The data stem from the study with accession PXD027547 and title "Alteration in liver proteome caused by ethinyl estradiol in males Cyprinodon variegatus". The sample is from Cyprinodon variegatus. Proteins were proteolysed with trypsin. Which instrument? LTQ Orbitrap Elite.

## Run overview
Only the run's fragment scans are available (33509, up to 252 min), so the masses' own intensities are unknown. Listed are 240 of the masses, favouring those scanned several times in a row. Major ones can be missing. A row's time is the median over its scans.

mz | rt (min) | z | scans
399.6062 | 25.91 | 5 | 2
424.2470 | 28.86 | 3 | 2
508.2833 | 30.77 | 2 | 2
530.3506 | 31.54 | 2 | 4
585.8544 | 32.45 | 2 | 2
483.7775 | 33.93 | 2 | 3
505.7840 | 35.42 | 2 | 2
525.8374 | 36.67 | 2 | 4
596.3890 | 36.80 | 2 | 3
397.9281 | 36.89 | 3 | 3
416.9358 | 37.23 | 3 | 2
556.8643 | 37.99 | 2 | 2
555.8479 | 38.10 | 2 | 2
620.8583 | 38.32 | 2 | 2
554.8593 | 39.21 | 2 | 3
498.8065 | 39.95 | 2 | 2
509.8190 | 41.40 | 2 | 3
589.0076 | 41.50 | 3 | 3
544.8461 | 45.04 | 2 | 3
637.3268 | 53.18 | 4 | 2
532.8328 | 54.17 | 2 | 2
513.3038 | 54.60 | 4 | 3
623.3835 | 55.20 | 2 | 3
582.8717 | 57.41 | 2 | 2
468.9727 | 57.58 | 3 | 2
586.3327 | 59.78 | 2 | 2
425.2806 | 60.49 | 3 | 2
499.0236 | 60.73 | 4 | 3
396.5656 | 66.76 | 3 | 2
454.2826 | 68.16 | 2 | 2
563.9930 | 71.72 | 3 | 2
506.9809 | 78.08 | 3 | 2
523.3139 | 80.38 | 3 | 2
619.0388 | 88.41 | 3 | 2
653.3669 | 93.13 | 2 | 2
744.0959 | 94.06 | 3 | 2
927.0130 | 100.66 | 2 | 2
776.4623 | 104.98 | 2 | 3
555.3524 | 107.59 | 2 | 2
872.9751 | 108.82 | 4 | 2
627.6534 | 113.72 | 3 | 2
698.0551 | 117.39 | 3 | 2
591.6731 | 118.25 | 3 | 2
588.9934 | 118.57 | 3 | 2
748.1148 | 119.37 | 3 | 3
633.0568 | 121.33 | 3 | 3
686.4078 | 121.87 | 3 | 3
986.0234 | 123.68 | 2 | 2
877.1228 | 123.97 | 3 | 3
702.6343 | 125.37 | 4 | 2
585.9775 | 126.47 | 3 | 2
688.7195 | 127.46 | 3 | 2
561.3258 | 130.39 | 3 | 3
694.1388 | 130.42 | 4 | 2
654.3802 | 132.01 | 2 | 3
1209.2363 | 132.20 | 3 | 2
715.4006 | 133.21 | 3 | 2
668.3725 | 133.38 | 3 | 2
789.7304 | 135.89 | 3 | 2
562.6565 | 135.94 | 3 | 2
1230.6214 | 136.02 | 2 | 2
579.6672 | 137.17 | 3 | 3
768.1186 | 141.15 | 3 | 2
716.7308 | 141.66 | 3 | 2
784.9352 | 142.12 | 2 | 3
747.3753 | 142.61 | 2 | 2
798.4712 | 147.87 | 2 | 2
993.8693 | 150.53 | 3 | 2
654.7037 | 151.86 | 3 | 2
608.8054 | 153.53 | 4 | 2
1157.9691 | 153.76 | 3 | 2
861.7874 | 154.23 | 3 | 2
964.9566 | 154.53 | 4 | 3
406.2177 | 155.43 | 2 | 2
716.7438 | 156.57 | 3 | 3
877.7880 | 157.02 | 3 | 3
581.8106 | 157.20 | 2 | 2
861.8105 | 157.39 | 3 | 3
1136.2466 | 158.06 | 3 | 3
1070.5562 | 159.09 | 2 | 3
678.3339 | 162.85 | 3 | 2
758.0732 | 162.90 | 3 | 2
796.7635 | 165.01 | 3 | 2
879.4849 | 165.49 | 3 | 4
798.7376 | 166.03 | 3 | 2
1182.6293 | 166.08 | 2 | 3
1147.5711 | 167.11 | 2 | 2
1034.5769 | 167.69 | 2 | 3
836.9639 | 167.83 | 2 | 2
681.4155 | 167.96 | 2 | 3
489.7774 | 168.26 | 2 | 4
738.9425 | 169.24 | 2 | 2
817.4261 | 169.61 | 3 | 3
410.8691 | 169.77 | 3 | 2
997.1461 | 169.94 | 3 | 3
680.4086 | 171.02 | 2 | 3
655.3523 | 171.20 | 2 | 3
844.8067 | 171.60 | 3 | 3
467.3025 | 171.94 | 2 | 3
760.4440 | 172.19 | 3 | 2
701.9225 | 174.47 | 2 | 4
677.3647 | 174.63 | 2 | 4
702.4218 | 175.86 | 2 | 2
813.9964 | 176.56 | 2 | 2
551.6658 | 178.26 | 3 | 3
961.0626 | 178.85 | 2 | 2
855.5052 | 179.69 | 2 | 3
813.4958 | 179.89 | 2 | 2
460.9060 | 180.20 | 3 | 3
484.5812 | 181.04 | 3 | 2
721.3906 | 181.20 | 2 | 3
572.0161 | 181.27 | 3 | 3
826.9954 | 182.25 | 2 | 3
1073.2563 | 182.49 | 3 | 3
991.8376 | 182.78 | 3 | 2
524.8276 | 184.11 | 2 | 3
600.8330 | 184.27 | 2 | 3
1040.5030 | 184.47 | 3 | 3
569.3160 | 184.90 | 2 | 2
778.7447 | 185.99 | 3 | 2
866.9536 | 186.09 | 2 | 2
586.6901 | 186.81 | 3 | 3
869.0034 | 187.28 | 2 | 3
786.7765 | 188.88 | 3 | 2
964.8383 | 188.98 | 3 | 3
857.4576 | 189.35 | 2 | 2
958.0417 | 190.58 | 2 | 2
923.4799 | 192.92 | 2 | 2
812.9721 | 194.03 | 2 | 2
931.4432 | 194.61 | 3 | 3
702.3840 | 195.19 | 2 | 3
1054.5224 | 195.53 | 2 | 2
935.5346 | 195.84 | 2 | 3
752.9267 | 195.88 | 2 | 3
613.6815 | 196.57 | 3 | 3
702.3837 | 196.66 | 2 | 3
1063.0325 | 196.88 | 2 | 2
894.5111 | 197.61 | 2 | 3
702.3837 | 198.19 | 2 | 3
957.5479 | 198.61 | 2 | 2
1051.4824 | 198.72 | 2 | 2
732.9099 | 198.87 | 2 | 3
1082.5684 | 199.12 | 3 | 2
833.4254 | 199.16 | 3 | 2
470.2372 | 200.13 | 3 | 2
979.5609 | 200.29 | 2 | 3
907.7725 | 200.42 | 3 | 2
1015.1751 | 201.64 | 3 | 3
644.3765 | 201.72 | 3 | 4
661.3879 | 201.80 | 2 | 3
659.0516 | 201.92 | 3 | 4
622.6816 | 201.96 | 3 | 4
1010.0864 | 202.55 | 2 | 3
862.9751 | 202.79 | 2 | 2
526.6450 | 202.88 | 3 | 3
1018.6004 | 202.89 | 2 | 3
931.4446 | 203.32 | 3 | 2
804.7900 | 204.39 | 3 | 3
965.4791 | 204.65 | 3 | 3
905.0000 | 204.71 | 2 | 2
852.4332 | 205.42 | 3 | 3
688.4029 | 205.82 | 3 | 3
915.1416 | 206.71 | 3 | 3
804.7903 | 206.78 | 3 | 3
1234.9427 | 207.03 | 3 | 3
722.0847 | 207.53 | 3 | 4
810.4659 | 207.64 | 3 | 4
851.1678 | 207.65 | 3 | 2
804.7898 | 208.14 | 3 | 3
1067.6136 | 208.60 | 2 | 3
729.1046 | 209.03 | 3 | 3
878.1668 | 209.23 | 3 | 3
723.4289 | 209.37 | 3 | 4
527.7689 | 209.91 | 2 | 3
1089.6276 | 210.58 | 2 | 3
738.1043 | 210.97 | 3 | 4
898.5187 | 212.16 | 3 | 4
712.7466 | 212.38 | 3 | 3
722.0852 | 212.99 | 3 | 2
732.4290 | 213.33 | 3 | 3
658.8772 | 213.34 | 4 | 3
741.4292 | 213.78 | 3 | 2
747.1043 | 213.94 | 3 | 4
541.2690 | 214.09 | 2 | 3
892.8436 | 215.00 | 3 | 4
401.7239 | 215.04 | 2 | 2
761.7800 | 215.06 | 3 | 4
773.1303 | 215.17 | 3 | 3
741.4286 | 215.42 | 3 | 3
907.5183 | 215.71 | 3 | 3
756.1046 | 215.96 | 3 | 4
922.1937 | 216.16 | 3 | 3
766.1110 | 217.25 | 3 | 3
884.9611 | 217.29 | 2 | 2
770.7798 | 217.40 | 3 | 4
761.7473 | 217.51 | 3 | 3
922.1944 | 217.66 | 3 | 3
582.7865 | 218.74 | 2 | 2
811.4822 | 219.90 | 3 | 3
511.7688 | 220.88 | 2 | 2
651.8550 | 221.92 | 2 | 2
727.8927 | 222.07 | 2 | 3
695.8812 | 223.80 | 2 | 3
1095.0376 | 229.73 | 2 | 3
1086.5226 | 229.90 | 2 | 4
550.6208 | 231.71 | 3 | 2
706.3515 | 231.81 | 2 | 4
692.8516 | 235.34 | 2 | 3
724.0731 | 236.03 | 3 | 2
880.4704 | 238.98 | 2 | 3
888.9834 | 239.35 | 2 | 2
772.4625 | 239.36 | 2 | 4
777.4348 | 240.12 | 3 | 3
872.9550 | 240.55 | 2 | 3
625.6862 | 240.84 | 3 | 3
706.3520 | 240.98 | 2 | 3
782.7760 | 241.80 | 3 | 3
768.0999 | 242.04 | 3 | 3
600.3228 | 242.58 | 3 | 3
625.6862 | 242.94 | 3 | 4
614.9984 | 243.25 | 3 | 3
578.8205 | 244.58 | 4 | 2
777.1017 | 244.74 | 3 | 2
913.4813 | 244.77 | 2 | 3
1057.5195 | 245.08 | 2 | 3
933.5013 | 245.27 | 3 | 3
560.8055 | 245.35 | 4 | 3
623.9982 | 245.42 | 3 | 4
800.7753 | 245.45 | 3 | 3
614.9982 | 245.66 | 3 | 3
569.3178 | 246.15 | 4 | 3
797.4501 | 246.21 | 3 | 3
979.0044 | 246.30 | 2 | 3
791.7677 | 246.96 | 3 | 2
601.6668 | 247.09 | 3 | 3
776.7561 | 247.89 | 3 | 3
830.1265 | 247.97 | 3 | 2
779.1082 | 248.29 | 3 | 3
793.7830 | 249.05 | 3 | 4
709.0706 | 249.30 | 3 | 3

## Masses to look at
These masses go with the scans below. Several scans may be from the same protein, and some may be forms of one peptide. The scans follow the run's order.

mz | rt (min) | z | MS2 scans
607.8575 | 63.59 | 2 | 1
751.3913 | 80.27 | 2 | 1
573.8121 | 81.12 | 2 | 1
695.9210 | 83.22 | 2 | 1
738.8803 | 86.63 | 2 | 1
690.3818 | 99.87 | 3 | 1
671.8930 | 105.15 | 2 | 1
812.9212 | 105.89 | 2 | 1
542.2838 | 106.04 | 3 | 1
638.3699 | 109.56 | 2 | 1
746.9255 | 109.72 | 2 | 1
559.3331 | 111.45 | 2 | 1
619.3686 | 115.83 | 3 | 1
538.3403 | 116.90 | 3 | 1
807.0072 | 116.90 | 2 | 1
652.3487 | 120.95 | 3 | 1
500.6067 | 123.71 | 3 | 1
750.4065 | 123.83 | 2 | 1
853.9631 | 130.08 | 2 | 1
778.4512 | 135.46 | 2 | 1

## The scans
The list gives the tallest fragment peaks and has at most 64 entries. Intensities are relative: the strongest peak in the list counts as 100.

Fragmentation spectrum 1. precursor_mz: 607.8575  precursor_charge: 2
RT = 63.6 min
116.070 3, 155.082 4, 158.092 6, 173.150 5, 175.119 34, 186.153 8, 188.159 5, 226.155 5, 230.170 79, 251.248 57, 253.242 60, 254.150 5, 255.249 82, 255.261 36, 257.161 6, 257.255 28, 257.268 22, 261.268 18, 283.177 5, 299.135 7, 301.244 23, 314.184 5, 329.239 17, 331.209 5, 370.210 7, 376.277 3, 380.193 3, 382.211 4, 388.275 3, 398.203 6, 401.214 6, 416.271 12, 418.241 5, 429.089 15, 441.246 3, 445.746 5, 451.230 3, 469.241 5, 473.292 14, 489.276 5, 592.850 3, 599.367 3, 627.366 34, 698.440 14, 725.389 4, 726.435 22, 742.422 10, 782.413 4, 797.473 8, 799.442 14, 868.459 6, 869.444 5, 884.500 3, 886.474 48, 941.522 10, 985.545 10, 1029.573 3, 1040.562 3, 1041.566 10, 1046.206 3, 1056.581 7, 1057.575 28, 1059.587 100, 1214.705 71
Fragment assignments:
m/z 175.119: y1+
m/z 331.209: y3+
m/z 418.241: y4+
m/z 489.276: y5+
m/z 742.422: y8+
m/z 799.442: y9+
m/z 886.474: y10+
m/z 329.239: b1+
m/z 416.271: b2+
m/z 473.292: b3+
m/z 627.366: b5+
m/z 726.435: b6+
m/z 797.473: b7+
m/z 884.500: b8+
m/z 941.522: b9+
m/z 158.092: y1-NH3+
m/z 257.161: y2-NH3+
m/z 314.184: y3-NH3+
m/z 401.214: y4-NH3+
m/z 725.389: y8-NH3+
m/z 782.413: y9-NH3+
m/z 868.459: y10-H2O+
m/z 869.444: y10-NH3+
m/z 301.244: a1+
m/z 388.275: a2+
m/z 599.367: a5+
m/z 698.440: a6+
m/z 1214.705: prec+
m/z 254.150: int(PGV)
m/z 299.135: int(SGPG)
m/z 469.241: int(PGVASG)
m/z 230.170: intact tag
Best match: [TMT6plex]-VSGPGVASGVR
Posterior probability: 0.99

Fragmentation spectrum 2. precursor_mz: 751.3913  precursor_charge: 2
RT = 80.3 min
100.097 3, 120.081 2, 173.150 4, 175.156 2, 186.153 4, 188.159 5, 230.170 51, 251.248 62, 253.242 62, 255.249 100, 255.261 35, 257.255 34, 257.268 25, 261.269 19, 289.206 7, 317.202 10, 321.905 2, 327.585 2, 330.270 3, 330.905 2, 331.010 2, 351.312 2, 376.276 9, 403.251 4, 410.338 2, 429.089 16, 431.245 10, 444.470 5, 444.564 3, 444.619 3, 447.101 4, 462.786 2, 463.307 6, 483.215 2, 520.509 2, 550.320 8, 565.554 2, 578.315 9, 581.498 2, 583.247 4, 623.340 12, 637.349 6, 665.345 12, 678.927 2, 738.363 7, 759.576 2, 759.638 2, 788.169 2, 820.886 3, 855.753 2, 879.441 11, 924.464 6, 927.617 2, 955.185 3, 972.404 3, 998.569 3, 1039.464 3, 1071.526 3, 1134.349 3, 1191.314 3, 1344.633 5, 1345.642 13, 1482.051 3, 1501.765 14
Fragment assignments:
m/z 376.276: y1+
m/z 463.307: y2+
m/z 623.340: y3+
m/z 738.363: y4+
m/z 924.464: y6+
m/z 1071.526: y7+
m/z 317.202: b1+
m/z 431.245: b2+
m/z 578.315: b3+
m/z 665.345: b4+
m/z 879.441: b6+
m/z 1039.464: b7+
m/z 289.206: a1+
m/z 403.251: a2+
m/z 550.320: a3+
m/z 637.349: a4+
m/z 1501.765: prec+
m/z 120.081: immonium F
m/z 230.170: intact tag
Best match: [TMT6plex]-SNFSVDC[Carbamidomethyl]SK[TMT6plex]
Posterior probability: 0.99

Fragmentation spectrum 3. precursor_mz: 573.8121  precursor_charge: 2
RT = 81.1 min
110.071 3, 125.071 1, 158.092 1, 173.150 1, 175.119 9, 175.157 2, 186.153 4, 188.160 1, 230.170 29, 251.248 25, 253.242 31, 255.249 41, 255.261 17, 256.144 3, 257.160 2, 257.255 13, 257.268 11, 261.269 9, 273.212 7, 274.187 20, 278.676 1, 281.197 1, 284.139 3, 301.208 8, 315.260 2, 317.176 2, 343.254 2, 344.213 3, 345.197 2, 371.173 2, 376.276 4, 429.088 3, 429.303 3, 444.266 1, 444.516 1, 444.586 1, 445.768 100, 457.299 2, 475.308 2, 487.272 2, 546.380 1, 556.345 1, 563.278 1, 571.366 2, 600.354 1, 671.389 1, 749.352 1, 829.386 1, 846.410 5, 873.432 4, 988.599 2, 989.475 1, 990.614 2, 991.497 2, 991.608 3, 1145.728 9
Fragment assignments:
m/z 175.119: y1+
m/z 274.187: y2+
m/z 563.278: y5+
m/z 749.352: y6+
m/z 846.410: y7+
m/z 301.208: b1+
m/z 873.432: b6+
m/z 158.092: y1-NH3+
m/z 257.160: y2-NH3+
m/z 829.386: y7-NH3+
m/z 273.212: a1+
m/z 556.345: a3+
m/z 230.170: intact tag
Best match: [TMT6plex]-APWSSDVR
Posterior probability: 0.80

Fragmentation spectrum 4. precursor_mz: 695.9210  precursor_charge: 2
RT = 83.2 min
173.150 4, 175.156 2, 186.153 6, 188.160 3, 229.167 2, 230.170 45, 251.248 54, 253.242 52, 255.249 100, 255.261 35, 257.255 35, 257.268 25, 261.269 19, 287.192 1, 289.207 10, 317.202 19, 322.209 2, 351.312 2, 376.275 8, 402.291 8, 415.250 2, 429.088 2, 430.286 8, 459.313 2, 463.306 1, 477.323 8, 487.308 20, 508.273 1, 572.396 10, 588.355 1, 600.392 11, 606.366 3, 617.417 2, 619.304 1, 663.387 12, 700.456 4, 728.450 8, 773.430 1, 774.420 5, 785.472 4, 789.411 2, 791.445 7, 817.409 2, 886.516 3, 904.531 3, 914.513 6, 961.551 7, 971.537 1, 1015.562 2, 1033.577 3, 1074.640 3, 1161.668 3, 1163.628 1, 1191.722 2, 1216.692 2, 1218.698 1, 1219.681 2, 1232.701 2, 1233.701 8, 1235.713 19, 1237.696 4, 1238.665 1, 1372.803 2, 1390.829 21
Fragment assignments:
m/z 376.275: y1+
m/z 477.323: y2+
m/z 606.366: y3+
m/z 663.387: y4+
m/z 791.445: y5+
m/z 904.531: y6+
m/z 961.551: y7+
m/z 1074.640: y8+
m/z 317.202: b1+
m/z 430.286: b2+
m/z 487.308: b3+
m/z 600.392: b4+
m/z 728.450: b5+
m/z 785.472: b6+
m/z 914.513: b7+
m/z 1015.562: b8+
m/z 588.355: y3-H2O+
m/z 773.430: y5-H2O+
m/z 774.420: y5-NH3+
m/z 886.516: y6-H2O+
m/z 289.207: a1+
m/z 402.291: a2+
m/z 459.313: a3+
m/z 572.396: a4+
m/z 700.456: a5+
m/z 1390.829: prec+
m/z 230.170: intact tag
Best match: [TMT6plex]-SLGLQGETK[TMT6plex]
Posterior probability: 0.99

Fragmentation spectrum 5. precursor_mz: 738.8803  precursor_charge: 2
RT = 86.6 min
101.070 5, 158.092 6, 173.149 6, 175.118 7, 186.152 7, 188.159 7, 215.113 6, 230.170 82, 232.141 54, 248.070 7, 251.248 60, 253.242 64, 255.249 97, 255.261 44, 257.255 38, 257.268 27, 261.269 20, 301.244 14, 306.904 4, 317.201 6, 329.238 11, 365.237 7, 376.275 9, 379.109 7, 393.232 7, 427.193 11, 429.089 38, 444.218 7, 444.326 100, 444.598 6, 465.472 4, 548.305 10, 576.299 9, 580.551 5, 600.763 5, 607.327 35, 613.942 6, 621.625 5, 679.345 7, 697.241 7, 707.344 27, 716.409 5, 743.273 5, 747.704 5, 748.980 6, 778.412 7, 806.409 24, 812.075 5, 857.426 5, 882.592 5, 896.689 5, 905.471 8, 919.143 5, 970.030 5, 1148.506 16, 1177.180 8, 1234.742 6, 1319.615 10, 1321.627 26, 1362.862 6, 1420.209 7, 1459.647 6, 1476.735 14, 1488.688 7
Fragment assignments:
m/z 175.118: y1+
m/z 232.141: y2+
m/z 444.218: y4+
m/z 1148.506: y10+
m/z 329.238: b1+
m/z 576.299: b3+
m/z 707.344: b4+
m/z 806.409: b5+
m/z 905.471: b6+
m/z 158.092: y1-NH3+
m/z 215.113: y2-NH3+
m/z 427.193: y4-NH3+
m/z 301.244: a1+
m/z 548.305: a3+
m/z 679.345: a4+
m/z 778.412: a5+
m/z 101.070: immonium Q
m/z 230.170: intact tag
Best match: [TMT6plex]-VSC[Carbamidomethyl]MVVQPDGR
Posterior probability: 0.99

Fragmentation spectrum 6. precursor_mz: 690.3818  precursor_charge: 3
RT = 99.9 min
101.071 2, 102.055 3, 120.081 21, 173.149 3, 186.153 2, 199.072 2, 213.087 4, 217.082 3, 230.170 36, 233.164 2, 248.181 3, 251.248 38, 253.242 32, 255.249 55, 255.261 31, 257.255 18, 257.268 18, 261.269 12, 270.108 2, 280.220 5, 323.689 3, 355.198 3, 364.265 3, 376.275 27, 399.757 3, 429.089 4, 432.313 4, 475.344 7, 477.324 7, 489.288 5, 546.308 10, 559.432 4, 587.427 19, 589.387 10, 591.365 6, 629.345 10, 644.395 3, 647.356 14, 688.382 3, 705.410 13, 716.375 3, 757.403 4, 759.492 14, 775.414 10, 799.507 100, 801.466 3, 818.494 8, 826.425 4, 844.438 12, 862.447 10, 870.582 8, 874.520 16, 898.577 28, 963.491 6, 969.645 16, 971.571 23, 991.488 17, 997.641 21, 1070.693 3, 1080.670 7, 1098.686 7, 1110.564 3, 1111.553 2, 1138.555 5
Fragment assignments:
m/z 376.275: y1+
m/z 477.324: y2+
m/z 591.365: y3+
m/z 705.410: y4+
m/z 818.494: y5+
m/z 489.288: b3+
m/z 546.308: b4+
m/z 647.356: b5+
m/z 775.414: b6+
m/z 862.447: b7+
m/z 991.488: b8+
m/z 1138.555: b9+
m/z 688.382: y4-NH3+
m/z 801.466: y5-NH3+
m/z 629.345: b5-H2O+
m/z 757.403: b6-H2O+
m/z 844.438: b7-H2O+
m/z 963.491: a8+
m/z 1110.564: a9+
m/z 101.071: immonium Q
m/z 102.055: immonium E
m/z 120.081: immonium F
m/z 230.170: intact tag
Best match: [TMT6plex]-GTTGTQSEFIINNTK[TMT6plex]
Posterior probability: 0.99

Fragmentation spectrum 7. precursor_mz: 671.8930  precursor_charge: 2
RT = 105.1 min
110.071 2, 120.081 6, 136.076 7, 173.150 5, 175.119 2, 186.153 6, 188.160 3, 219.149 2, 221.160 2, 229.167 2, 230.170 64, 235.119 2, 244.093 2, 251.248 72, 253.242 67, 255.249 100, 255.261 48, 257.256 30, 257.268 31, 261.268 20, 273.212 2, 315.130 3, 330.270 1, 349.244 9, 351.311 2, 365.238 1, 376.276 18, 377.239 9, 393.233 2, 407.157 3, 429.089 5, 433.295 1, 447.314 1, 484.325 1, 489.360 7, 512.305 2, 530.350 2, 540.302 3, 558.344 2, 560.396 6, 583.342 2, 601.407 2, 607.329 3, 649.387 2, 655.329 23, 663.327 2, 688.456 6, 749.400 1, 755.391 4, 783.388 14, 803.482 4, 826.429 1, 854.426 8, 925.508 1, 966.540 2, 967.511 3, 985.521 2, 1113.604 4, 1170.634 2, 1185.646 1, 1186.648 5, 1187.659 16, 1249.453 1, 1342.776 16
Fragment assignments:
m/z 376.276: y1+
m/z 489.360: y2+
m/z 560.396: y3+
m/z 688.456: y4+
m/z 803.482: y5+
m/z 966.540: y6+
m/z 377.239: b1+
m/z 540.302: b2+
m/z 655.329: b3+
m/z 783.388: b4+
m/z 854.426: b5+
m/z 967.511: b6+
m/z 349.244: a1+
m/z 512.305: a2+
m/z 755.391: a4+
m/z 826.429: a5+
m/z 1342.776: prec+
m/z 120.081: immonium F
m/z 136.076: immonium Y
m/z 230.170: intact tag
Best match: [TMT6plex]-FYDQALK[TMT6plex]
Posterior probability: 0.99

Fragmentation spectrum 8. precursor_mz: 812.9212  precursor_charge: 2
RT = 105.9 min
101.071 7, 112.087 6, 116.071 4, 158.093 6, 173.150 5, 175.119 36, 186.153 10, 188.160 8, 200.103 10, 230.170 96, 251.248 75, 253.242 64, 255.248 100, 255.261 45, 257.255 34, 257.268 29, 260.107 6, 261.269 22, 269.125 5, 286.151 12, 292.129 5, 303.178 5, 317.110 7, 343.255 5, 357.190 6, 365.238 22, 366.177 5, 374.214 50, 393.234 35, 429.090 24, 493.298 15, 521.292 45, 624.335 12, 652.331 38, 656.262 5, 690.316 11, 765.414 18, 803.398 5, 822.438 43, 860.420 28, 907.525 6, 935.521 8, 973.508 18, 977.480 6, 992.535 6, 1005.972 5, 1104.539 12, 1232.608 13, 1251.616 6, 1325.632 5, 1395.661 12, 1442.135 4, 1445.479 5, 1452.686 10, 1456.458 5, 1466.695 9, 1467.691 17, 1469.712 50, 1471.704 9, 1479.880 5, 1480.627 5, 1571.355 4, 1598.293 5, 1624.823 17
Fragment assignments:
m/z 175.119: y1+
m/z 303.178: y2+
m/z 374.214: y3+
m/z 690.316: y7+
m/z 803.398: y8+
m/z 860.420: y9+
m/z 973.508: y10+
m/z 1104.539: y11+
m/z 1232.608: y12+
m/z 393.234: b1+
m/z 521.292: b2+
m/z 652.331: b3+
m/z 765.414: b4+
m/z 822.438: b5+
m/z 935.521: b6+
m/z 992.535: b7+
m/z 1251.616: b10+
m/z 158.093: y1-NH3+
m/z 286.151: y2-NH3+
m/z 357.190: y3-NH3+
m/z 365.238: a1+
m/z 493.298: a2+
m/z 624.335: a3+
m/z 907.525: a6+
m/z 1624.823: prec+
m/z 317.110: int(GGSD)
m/z 101.071: immonium Q
m/z 112.087: immonium R-NH3
m/z 230.170: intact tag
Best match: [TMT6plex]-YQMLGIGGSDAQR
Posterior probability: 0.99

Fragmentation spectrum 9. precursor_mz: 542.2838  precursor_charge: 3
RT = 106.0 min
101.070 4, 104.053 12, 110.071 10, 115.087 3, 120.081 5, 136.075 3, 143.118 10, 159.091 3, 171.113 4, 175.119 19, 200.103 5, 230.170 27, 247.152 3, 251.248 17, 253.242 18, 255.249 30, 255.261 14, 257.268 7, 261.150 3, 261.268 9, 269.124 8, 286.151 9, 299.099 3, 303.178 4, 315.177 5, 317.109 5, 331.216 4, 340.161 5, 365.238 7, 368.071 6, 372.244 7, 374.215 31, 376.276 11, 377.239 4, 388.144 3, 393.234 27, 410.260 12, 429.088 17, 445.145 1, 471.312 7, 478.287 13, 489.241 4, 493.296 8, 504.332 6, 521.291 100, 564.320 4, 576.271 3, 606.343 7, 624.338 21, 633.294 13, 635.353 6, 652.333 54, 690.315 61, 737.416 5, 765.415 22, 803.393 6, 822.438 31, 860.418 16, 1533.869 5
Same neutral mass as scan 8, at another charge and at about the same time. The peaks in common include that scan's b4+, b5+, y1+, y2+, y3+, y7+, y8+ and y9+.
Fragment assignments:
m/z 175.119: y1+
m/z 303.178: y2+
m/z 374.215: y3+
m/z 489.241: y4+
m/z 576.271: y5+
m/z 633.294: y6+
m/z 690.315: y7+
m/z 803.393: y8+
m/z 860.418: y9+
m/z 393.234: b1+
m/z 521.291: b2+
m/z 652.333: b3+
m/z 765.415: b4+
m/z 822.438: b5+
m/z 286.151: y2-NH3+
m/z 365.238: a1+
m/z 493.296: a2+
m/z 624.338: a3+
m/z 737.416: a4+
m/z 143.118: int(LG-CO)
m/z 171.113: int(LG)
m/z 200.103: int(AQ)
m/z 317.109: int(GGSD)
m/z 101.070: immonium Q
m/z 104.053: immonium M
m/z 136.075: immonium Y
m/z 230.170: intact tag
Best match: [TMT6plex]-YQMLGIGGSDAQR
Posterior probability: 0.99

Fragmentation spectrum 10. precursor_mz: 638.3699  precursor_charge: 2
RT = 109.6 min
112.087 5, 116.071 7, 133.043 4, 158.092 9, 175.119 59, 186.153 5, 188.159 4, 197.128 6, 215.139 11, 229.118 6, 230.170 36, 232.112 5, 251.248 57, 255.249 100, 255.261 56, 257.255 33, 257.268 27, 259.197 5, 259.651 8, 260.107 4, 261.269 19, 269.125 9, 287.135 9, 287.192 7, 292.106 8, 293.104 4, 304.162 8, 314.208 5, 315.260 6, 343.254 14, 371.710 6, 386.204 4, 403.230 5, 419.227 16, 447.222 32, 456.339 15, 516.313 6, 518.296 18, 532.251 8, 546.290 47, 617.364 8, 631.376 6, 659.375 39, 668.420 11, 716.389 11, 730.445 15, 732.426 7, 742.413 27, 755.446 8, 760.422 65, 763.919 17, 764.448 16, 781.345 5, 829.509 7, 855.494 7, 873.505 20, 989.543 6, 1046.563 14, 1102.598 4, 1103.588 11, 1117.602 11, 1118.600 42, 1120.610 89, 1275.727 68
Fragment assignments:
m/z 175.119: y1+
m/z 304.162: y2+
m/z 403.230: y3+
m/z 516.313: y4+
m/z 617.364: y5+
m/z 730.445: y6+
m/z 829.509: y7+
m/z 989.543: y8+
m/z 287.192: b1+
m/z 447.222: b2+
m/z 546.290: b3+
m/z 659.375: b4+
m/z 760.422: b5+
m/z 873.505: b6+
m/z 158.092: y1-NH3+
m/z 287.135: y2-NH3+
m/z 386.204: y3-NH3+
m/z 742.413: b5-H2O+
m/z 855.494: b6-H2O+
m/z 259.197: a1+
m/z 419.227: a2+
m/z 518.296: a3+
m/z 631.376: a4+
m/z 732.426: a5+
m/z 1275.727: prec+
m/z 314.208: int(VLT)
m/z 112.087: immonium R-NH3
m/z 133.043: immonium C(cam)
m/z 230.170: intact tag
Best match: [TMT6plex]-GC[Carbamidomethyl]VLTLVER
Posterior probability: 0.99

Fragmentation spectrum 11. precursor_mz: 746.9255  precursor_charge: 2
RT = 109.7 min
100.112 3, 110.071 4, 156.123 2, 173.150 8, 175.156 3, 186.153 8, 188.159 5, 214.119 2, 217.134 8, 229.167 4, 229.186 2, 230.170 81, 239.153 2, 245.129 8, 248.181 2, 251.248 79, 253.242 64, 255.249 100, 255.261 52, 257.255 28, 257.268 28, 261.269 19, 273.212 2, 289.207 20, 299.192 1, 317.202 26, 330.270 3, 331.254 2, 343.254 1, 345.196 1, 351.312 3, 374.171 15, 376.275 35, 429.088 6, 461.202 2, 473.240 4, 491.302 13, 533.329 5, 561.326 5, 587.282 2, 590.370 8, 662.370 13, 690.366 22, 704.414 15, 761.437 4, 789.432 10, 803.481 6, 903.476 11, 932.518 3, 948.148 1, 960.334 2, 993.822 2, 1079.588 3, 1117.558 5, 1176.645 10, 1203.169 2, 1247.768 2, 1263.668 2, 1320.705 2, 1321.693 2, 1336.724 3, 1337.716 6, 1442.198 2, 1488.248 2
Fragment assignments:
m/z 376.275: y1+
m/z 491.302: y2+
m/z 590.370: y3+
m/z 704.414: y4+
m/z 803.481: y5+
m/z 932.518: y6+
m/z 1079.588: y7+
m/z 1176.645: y8+
m/z 317.202: b1+
m/z 561.326: b3+
m/z 690.366: b4+
m/z 789.432: b5+
m/z 903.476: b6+
m/z 289.207: a1+
m/z 533.329: a3+
m/z 662.370: a4+
m/z 761.437: a5+
m/z 374.171: int(PFE)
m/z 473.240: int(PFEV)
m/z 587.282: int(PFEVN)
m/z 230.170: intact tag
Best match: [TMT6plex]-SPFEVNVDK[TMT6plex]
Posterior probability: 0.99

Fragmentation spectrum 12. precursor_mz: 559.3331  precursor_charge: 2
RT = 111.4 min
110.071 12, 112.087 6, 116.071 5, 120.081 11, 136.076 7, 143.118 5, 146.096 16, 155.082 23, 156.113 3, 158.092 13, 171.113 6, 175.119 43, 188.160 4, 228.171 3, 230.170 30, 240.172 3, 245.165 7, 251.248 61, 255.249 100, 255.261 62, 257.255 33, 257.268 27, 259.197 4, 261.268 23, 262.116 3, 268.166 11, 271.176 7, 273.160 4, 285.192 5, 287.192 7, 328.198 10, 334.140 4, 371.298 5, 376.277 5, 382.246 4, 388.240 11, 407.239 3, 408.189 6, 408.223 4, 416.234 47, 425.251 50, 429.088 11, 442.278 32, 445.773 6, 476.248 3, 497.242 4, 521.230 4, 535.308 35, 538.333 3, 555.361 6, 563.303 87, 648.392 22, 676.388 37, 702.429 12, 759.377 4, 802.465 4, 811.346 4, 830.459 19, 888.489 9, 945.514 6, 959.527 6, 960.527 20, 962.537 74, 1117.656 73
Fragment assignments:
m/z 175.119: y1+
m/z 442.278: y4+
m/z 555.361: y5+
m/z 702.429: y6+
m/z 287.192: b1+
m/z 416.234: b2+
m/z 563.303: b3+
m/z 676.388: b4+
m/z 830.459: b6+
m/z 158.092: y1-NH3+
m/z 271.176: y2-NH3+
m/z 328.198: y3-NH3+
m/z 425.251: y4-NH3+
m/z 538.333: y5-NH3+
m/z 407.239: y7-H2O++
m/z 259.197: a1+
m/z 388.240: a2+
m/z 535.308: a3+
m/z 648.392: a4+
m/z 802.465: a6+
m/z 1117.656: prec+
m/z 268.166: int(IPG)
m/z 112.087: immonium R-NH3
m/z 120.081: immonium F
m/z 230.170: intact tag
Best match: [TMT6plex]-GEFIPGLR
Posterior probability: 0.99

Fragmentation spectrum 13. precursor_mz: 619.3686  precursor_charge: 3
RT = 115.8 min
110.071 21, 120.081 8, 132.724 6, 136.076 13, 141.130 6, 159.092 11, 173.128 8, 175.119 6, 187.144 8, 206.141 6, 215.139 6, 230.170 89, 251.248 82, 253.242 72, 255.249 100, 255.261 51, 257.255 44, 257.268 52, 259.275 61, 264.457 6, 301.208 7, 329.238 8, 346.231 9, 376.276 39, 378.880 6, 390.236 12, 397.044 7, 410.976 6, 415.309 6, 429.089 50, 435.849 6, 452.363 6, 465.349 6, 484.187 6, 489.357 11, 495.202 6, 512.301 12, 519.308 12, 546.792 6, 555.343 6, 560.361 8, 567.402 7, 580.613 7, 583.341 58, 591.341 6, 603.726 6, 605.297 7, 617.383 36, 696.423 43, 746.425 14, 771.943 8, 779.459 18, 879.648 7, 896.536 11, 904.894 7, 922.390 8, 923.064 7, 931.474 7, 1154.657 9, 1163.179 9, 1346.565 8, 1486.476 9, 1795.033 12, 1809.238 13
Fragment assignments:
m/z 376.276: y1+
m/z 560.361: y3+
m/z 617.383: y4+
m/z 746.425: y5+
m/z 301.208: b1+
m/z 512.301: b4+
m/z 583.341: b5+
m/z 696.423: b6+
m/z 896.536: b8+
m/z 779.459: b7-H2O+
m/z 555.343: a5+
m/z 230.170: intact tag
Best match: [TMT6plex]-AGPGALTVTIEGPSK[TMT6plex]
Posterior probability: 0.99

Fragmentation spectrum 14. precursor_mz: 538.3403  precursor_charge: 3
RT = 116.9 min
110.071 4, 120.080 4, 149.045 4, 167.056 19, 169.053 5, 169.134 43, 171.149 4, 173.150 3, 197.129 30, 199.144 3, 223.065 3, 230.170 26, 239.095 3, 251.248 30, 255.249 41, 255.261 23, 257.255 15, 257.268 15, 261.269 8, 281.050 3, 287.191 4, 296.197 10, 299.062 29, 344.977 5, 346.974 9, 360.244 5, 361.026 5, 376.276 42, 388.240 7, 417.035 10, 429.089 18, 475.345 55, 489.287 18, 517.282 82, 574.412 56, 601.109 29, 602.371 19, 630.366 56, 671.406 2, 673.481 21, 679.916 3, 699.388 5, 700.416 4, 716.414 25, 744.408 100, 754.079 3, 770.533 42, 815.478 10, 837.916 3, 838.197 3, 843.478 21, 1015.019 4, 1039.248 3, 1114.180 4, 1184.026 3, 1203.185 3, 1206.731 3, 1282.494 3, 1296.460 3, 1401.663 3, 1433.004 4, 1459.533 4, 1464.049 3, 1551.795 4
Fragment assignments:
m/z 376.276: y1+
m/z 475.345: y2+
m/z 574.412: y3+
m/z 673.481: y4+
m/z 770.533: y5+
m/z 287.191: b1+
m/z 388.240: b2+
m/z 517.282: b3+
m/z 630.366: b4+
m/z 744.408: b5+
m/z 843.478: b6+
m/z 360.244: a2+
m/z 489.287: a3+
m/z 602.371: a4+
m/z 716.414: a5+
m/z 815.478: a6+
m/z 169.134: int(VP-CO)
m/z 171.149: int(VV-CO)
m/z 197.129: int(VP)
m/z 199.144: int(VV)
m/z 296.197: int(VPV)
m/z 230.170: intact tag
Best match: [TMT6plex]-GTEINVPVVVK[TMT6plex]
Posterior probability: 0.99

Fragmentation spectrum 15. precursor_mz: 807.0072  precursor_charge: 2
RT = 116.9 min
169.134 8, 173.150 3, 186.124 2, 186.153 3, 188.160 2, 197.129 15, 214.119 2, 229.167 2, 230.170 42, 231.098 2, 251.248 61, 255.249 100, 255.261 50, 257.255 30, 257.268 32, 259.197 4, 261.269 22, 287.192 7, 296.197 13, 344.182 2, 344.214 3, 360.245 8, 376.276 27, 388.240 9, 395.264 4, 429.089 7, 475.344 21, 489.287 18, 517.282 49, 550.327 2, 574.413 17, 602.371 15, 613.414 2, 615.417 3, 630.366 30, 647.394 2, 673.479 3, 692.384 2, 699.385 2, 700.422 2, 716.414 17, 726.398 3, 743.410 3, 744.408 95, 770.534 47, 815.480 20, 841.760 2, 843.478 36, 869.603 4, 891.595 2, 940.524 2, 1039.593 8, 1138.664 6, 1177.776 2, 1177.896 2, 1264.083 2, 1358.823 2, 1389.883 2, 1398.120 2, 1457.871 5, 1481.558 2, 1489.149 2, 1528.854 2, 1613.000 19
Same neutral mass as scan 14, in a different charge state and at about the same time. Shared peaks include scan 14's b4+, b5+, b6+, y1+, y2+, y3+, y4+ and y5+.
Fragment assignments:
m/z 376.276: y1+
m/z 475.344: y2+
m/z 574.413: y3+
m/z 673.479: y4+
m/z 770.534: y5+
m/z 869.603: y6+
m/z 287.192: b1+
m/z 388.240: b2+
m/z 517.282: b3+
m/z 630.366: b4+
m/z 744.408: b5+
m/z 843.478: b6+
m/z 940.524: b7+
m/z 1039.593: b8+
m/z 1138.664: b9+
m/z 726.398: b5-H2O+
m/z 259.197: a1+
m/z 360.245: a2+
m/z 489.287: a3+
m/z 602.371: a4+
m/z 716.414: a5+
m/z 815.480: a6+
m/z 1613.000: prec+
m/z 169.134: int(VP-CO)
m/z 186.124: int(NV-CO)
m/z 197.129: int(VP)
m/z 214.119: int(NV)
m/z 231.098: int(TE)
m/z 296.197: int(VPV)
m/z 344.182: int(TEI)
m/z 395.264: int(VPVV)
m/z 230.170: intact tag
Best match: [TMT6plex]-GTEINVPVVVK[TMT6plex]
Posterior probability: 0.99

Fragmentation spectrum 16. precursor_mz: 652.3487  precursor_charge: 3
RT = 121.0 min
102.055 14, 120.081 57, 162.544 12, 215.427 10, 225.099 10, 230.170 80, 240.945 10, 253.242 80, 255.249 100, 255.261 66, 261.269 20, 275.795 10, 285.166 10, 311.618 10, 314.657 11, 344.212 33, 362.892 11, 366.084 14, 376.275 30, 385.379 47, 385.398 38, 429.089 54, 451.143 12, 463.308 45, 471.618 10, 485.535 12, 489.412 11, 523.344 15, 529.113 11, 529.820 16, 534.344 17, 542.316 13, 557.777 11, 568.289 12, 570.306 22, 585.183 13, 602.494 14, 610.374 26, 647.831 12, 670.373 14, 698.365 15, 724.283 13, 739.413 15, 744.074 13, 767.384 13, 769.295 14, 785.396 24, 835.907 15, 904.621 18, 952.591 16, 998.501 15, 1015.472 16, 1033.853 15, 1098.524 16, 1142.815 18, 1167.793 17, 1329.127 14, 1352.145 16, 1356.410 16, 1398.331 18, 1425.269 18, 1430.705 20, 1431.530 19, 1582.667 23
Fragment assignments:
m/z 376.275: y1+
m/z 463.308: y2+
m/z 610.374: y3+
m/z 739.413: y4+
m/z 344.212: b1+
m/z 570.306: b3+
m/z 698.365: b4+
m/z 785.396: b5+
m/z 998.501: b7+
m/z 767.384: b5-H2O+
m/z 542.316: a3+
m/z 670.373: a4+
m/z 102.055: immonium E
m/z 120.081: immonium F
m/z 230.170: intact tag
Best match: [TMT6plex]-NPEQSVNFAEFSK[TMT6plex]
Posterior probability: 0.99

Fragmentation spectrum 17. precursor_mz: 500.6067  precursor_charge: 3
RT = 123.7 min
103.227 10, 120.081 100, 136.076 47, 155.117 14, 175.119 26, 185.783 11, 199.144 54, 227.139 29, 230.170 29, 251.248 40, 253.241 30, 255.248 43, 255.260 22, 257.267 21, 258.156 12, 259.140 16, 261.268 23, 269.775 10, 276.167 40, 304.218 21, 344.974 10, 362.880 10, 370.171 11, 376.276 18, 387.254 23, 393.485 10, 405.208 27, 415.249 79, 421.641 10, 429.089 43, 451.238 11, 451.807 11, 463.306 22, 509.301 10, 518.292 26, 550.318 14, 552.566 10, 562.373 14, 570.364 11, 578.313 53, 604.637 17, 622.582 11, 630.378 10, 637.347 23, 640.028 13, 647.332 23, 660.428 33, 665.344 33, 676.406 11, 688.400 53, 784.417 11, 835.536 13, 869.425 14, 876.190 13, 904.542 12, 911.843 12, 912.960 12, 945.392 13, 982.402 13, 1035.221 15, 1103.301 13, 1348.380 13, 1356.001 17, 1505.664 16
Fragment assignments:
m/z 175.119: y1+
m/z 276.167: y2+
m/z 405.208: y3+
m/z 518.292: y4+
m/z 688.400: y6+
m/z 415.249: b2+
m/z 578.313: b3+
m/z 665.344: b4+
m/z 869.425: b6+
m/z 258.156: y2-H2O+
m/z 259.140: y2-NH3+
m/z 647.332: b4-H2O+
m/z 387.254: a2+
m/z 550.318: a3+
m/z 637.347: a4+
m/z 120.081: immonium F
m/z 136.076: immonium Y
m/z 230.170: intact tag
Best match: [TMT6plex]-GQYSFGLLETR
Posterior probability: 0.99

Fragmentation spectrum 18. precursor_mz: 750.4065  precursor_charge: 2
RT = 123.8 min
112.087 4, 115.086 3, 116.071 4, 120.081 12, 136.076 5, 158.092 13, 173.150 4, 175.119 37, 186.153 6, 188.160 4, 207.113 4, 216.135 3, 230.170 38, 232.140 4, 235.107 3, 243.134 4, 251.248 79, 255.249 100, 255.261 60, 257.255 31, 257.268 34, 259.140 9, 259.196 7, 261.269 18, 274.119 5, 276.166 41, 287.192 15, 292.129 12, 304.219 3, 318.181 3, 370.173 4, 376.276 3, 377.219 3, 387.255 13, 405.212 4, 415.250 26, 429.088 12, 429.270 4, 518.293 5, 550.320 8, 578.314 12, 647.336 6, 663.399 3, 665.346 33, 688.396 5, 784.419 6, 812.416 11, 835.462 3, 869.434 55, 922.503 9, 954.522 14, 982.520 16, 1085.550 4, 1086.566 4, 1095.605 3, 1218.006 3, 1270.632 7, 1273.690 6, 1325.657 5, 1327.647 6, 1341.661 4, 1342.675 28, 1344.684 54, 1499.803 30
The same neutral mass as scan 17, in a different charge state and at about the same time. Recurring here: scan 17's b3+, b4+, b6+, y1+, y2+, y3+, y4+ and y6+.
Fragment assignments:
m/z 175.119: y1+
m/z 276.166: y2+
m/z 405.212: y3+
m/z 518.293: y4+
m/z 688.396: y6+
m/z 835.462: y7+
m/z 922.503: y8+
m/z 287.192: b1+
m/z 415.250: b2+
m/z 578.314: b3+
m/z 665.346: b4+
m/z 812.416: b5+
m/z 869.434: b6+
m/z 982.520: b7+
m/z 1095.605: b8+
m/z 158.092: y1-NH3+
m/z 259.140: y2-NH3+
m/z 647.336: b4-H2O+
m/z 259.196: a1+
m/z 387.255: a2+
m/z 550.320: a3+
m/z 784.419: a5+
m/z 954.522: a7+
m/z 1499.803: prec+
m/z 274.119: int(SFG-H2O)
m/z 292.129: int(SFG)
m/z 318.181: int(FGL)
m/z 112.087: immonium R-NH3
m/z 120.081: immonium F
m/z 136.076: immonium Y
m/z 230.170: intact tag
Best match: [TMT6plex]-GQYSFGLLETR
Posterior probability: 0.99

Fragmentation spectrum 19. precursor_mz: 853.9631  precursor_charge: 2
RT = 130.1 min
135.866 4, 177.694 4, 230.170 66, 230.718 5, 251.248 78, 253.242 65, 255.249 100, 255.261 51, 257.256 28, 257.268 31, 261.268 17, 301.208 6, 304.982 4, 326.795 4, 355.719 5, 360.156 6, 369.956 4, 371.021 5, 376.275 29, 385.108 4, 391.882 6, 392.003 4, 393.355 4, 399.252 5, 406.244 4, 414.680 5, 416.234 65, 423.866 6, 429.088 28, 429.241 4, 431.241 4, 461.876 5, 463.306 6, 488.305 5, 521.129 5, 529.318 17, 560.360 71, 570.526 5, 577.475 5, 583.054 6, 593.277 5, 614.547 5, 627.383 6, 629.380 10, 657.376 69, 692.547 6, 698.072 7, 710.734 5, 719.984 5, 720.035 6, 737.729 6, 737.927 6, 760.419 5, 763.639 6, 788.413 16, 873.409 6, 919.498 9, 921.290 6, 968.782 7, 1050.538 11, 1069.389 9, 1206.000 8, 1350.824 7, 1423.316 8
Fragment assignments:
m/z 376.275: y1+
m/z 463.306: y2+
m/z 560.360: y3+
m/z 919.498: y6+
m/z 1050.538: y7+
m/z 301.208: b1+
m/z 416.234: b2+
m/z 529.318: b3+
m/z 657.376: b4+
m/z 788.413: b5+
m/z 629.380: a4+
m/z 760.419: a5+
m/z 360.156: int(PFD)
m/z 230.170: intact tag
Best match: [TMT6plex]-ADIQMPFDPSK[TMT6plex]
Posterior probability: 0.99

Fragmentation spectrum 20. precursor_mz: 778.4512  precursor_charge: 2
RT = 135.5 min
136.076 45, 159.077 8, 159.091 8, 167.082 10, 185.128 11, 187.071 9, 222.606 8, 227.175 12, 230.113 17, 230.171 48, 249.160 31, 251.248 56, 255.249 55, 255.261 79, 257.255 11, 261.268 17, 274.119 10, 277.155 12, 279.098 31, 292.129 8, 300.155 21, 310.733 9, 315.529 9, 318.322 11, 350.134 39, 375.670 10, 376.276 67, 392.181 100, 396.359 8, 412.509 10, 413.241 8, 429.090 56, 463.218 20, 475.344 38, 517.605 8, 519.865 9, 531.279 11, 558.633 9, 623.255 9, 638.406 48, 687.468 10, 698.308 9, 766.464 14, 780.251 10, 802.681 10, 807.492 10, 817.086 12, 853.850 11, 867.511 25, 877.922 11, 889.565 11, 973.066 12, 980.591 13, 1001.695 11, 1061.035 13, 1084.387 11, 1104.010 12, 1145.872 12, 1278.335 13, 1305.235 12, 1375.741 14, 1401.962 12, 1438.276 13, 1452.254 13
Fragment assignments:
m/z 376.276: y1+
m/z 475.344: y2+
m/z 638.406: y3+
m/z 766.464: y4+
m/z 867.511: y5+
m/z 980.591: y6+
m/z 277.155: b2+
m/z 392.181: b3+
m/z 463.218: b4+
m/z 249.160: a2+
m/z 300.155: int(DAI)
m/z 350.134: int(YDA)
m/z 413.241: int(DAIL)
m/z 136.076: immonium Y
m/z 230.171: intact tag
Best match: LYDAILTQYVK[TMT6plex]
Posterior probability: 0.99

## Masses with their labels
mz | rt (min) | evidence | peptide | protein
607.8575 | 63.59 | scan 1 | [TMT6plex]-VSGPGVASGVR | Filamin-B-like (A0A3Q2DPS8)
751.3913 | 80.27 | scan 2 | [TMT6plex]-SNFSVDC[Carbamidomethyl]SK[TMT6plex] | Filamin-B-like (A0A3Q2DPS8)
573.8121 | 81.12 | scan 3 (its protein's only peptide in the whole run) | [TMT6plex]-APWSSDVR (uncertain) | Retinol dehydrogenase 12, like (A0A3Q2GNW8), if the peptide is right (rests on one peptide)
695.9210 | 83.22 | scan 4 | [TMT6plex]-SLGLQGETK[TMT6plex] | EIF3C
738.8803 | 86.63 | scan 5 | [TMT6plex]-VSC[Carbamidomethyl]MVVQPDGR | Filamin-B-like (A0A3Q2DPS8)
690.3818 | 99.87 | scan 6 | [TMT6plex]-GTTGTQSEFIINNTK[TMT6plex] | Filamin-B-like (A0A3Q2DPS8)
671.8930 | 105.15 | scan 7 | [TMT6plex]-FYDQALK[TMT6plex] | Tetratricopeptide repeat protein 38 (A0A3Q2E5S9)
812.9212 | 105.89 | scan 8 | [TMT6plex]-YQMLGIGGSDAQR | Tetratricopeptide repeat protein 38 (A0A3Q2E5S9)
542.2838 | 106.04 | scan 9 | [TMT6plex]-YQMLGIGGSDAQR | Tetratricopeptide repeat protein 38 (A0A3Q2E5S9)
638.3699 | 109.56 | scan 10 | [TMT6plex]-GC[Carbamidomethyl]VLTLVER | EIF3C
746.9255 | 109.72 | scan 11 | [TMT6plex]-SPFEVNVDK[TMT6plex] | Filamin-B-like (A0A3Q2DPS8)
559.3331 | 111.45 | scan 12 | [TMT6plex]-GEFIPGLR | Pyruvate dehydrogenase E1 component subunit alpha (A0A3Q2EC07)
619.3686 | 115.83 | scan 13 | [TMT6plex]-AGPGALTVTIEGPSK[TMT6plex] | Filamin-B-like (A0A3Q2DPS8)
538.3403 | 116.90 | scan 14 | [TMT6plex]-GTEINVPVVVK[TMT6plex] | EIF3C
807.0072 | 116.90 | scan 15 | [TMT6plex]-GTEINVPVVVK[TMT6plex] | EIF3C
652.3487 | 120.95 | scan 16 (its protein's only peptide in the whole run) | [TMT6plex]-NPEQSVNFAEFSK[TMT6plex] | HMG box domain-containing protein (A0A3Q2EIJ4) (rests on one peptide)
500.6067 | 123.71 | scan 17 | [TMT6plex]-GQYSFGLLETR | Tetratricopeptide repeat protein 38 (A0A3Q2E5S9)
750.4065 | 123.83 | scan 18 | [TMT6plex]-GQYSFGLLETR | Tetratricopeptide repeat protein 38 (A0A3Q2E5S9)
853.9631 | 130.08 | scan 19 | [TMT6plex]-ADIQMPFDPSK[TMT6plex] | Filamin-B-like (A0A3Q2DPS8)
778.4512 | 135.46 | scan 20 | LYDAILTQYVK[TMT6plex] | Tetratricopeptide repeat protein 38 (A0A3Q2E5S9)

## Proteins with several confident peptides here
- Scans 1, 2, 5, 6, 11, 13 and 19: 7 peptides of Filamin-B-like (A0A3Q2DPS8). These scans cover residues 340-348, 1121-1131, 1218-1228, 1439-1449, 2182-2211 and 2316-2324 of its 2387 residues.
- Scans 4, 10, 14 and 15: 3 peptides of Eukaryotic translation initiation factor 3 subunit C (EIF3C, A0A3Q2DS51). These scans cover residues 322-332, 443-451 and 523-531 of its 927 residues.
- Scans 7, 8, 9, 17, 18 and 20: 4 peptides of Tetratricopeptide repeat protein 38 (A0A3Q2E5S9). These scans cover residues 29-39, 183-200 and 402-414 of its 466 residues.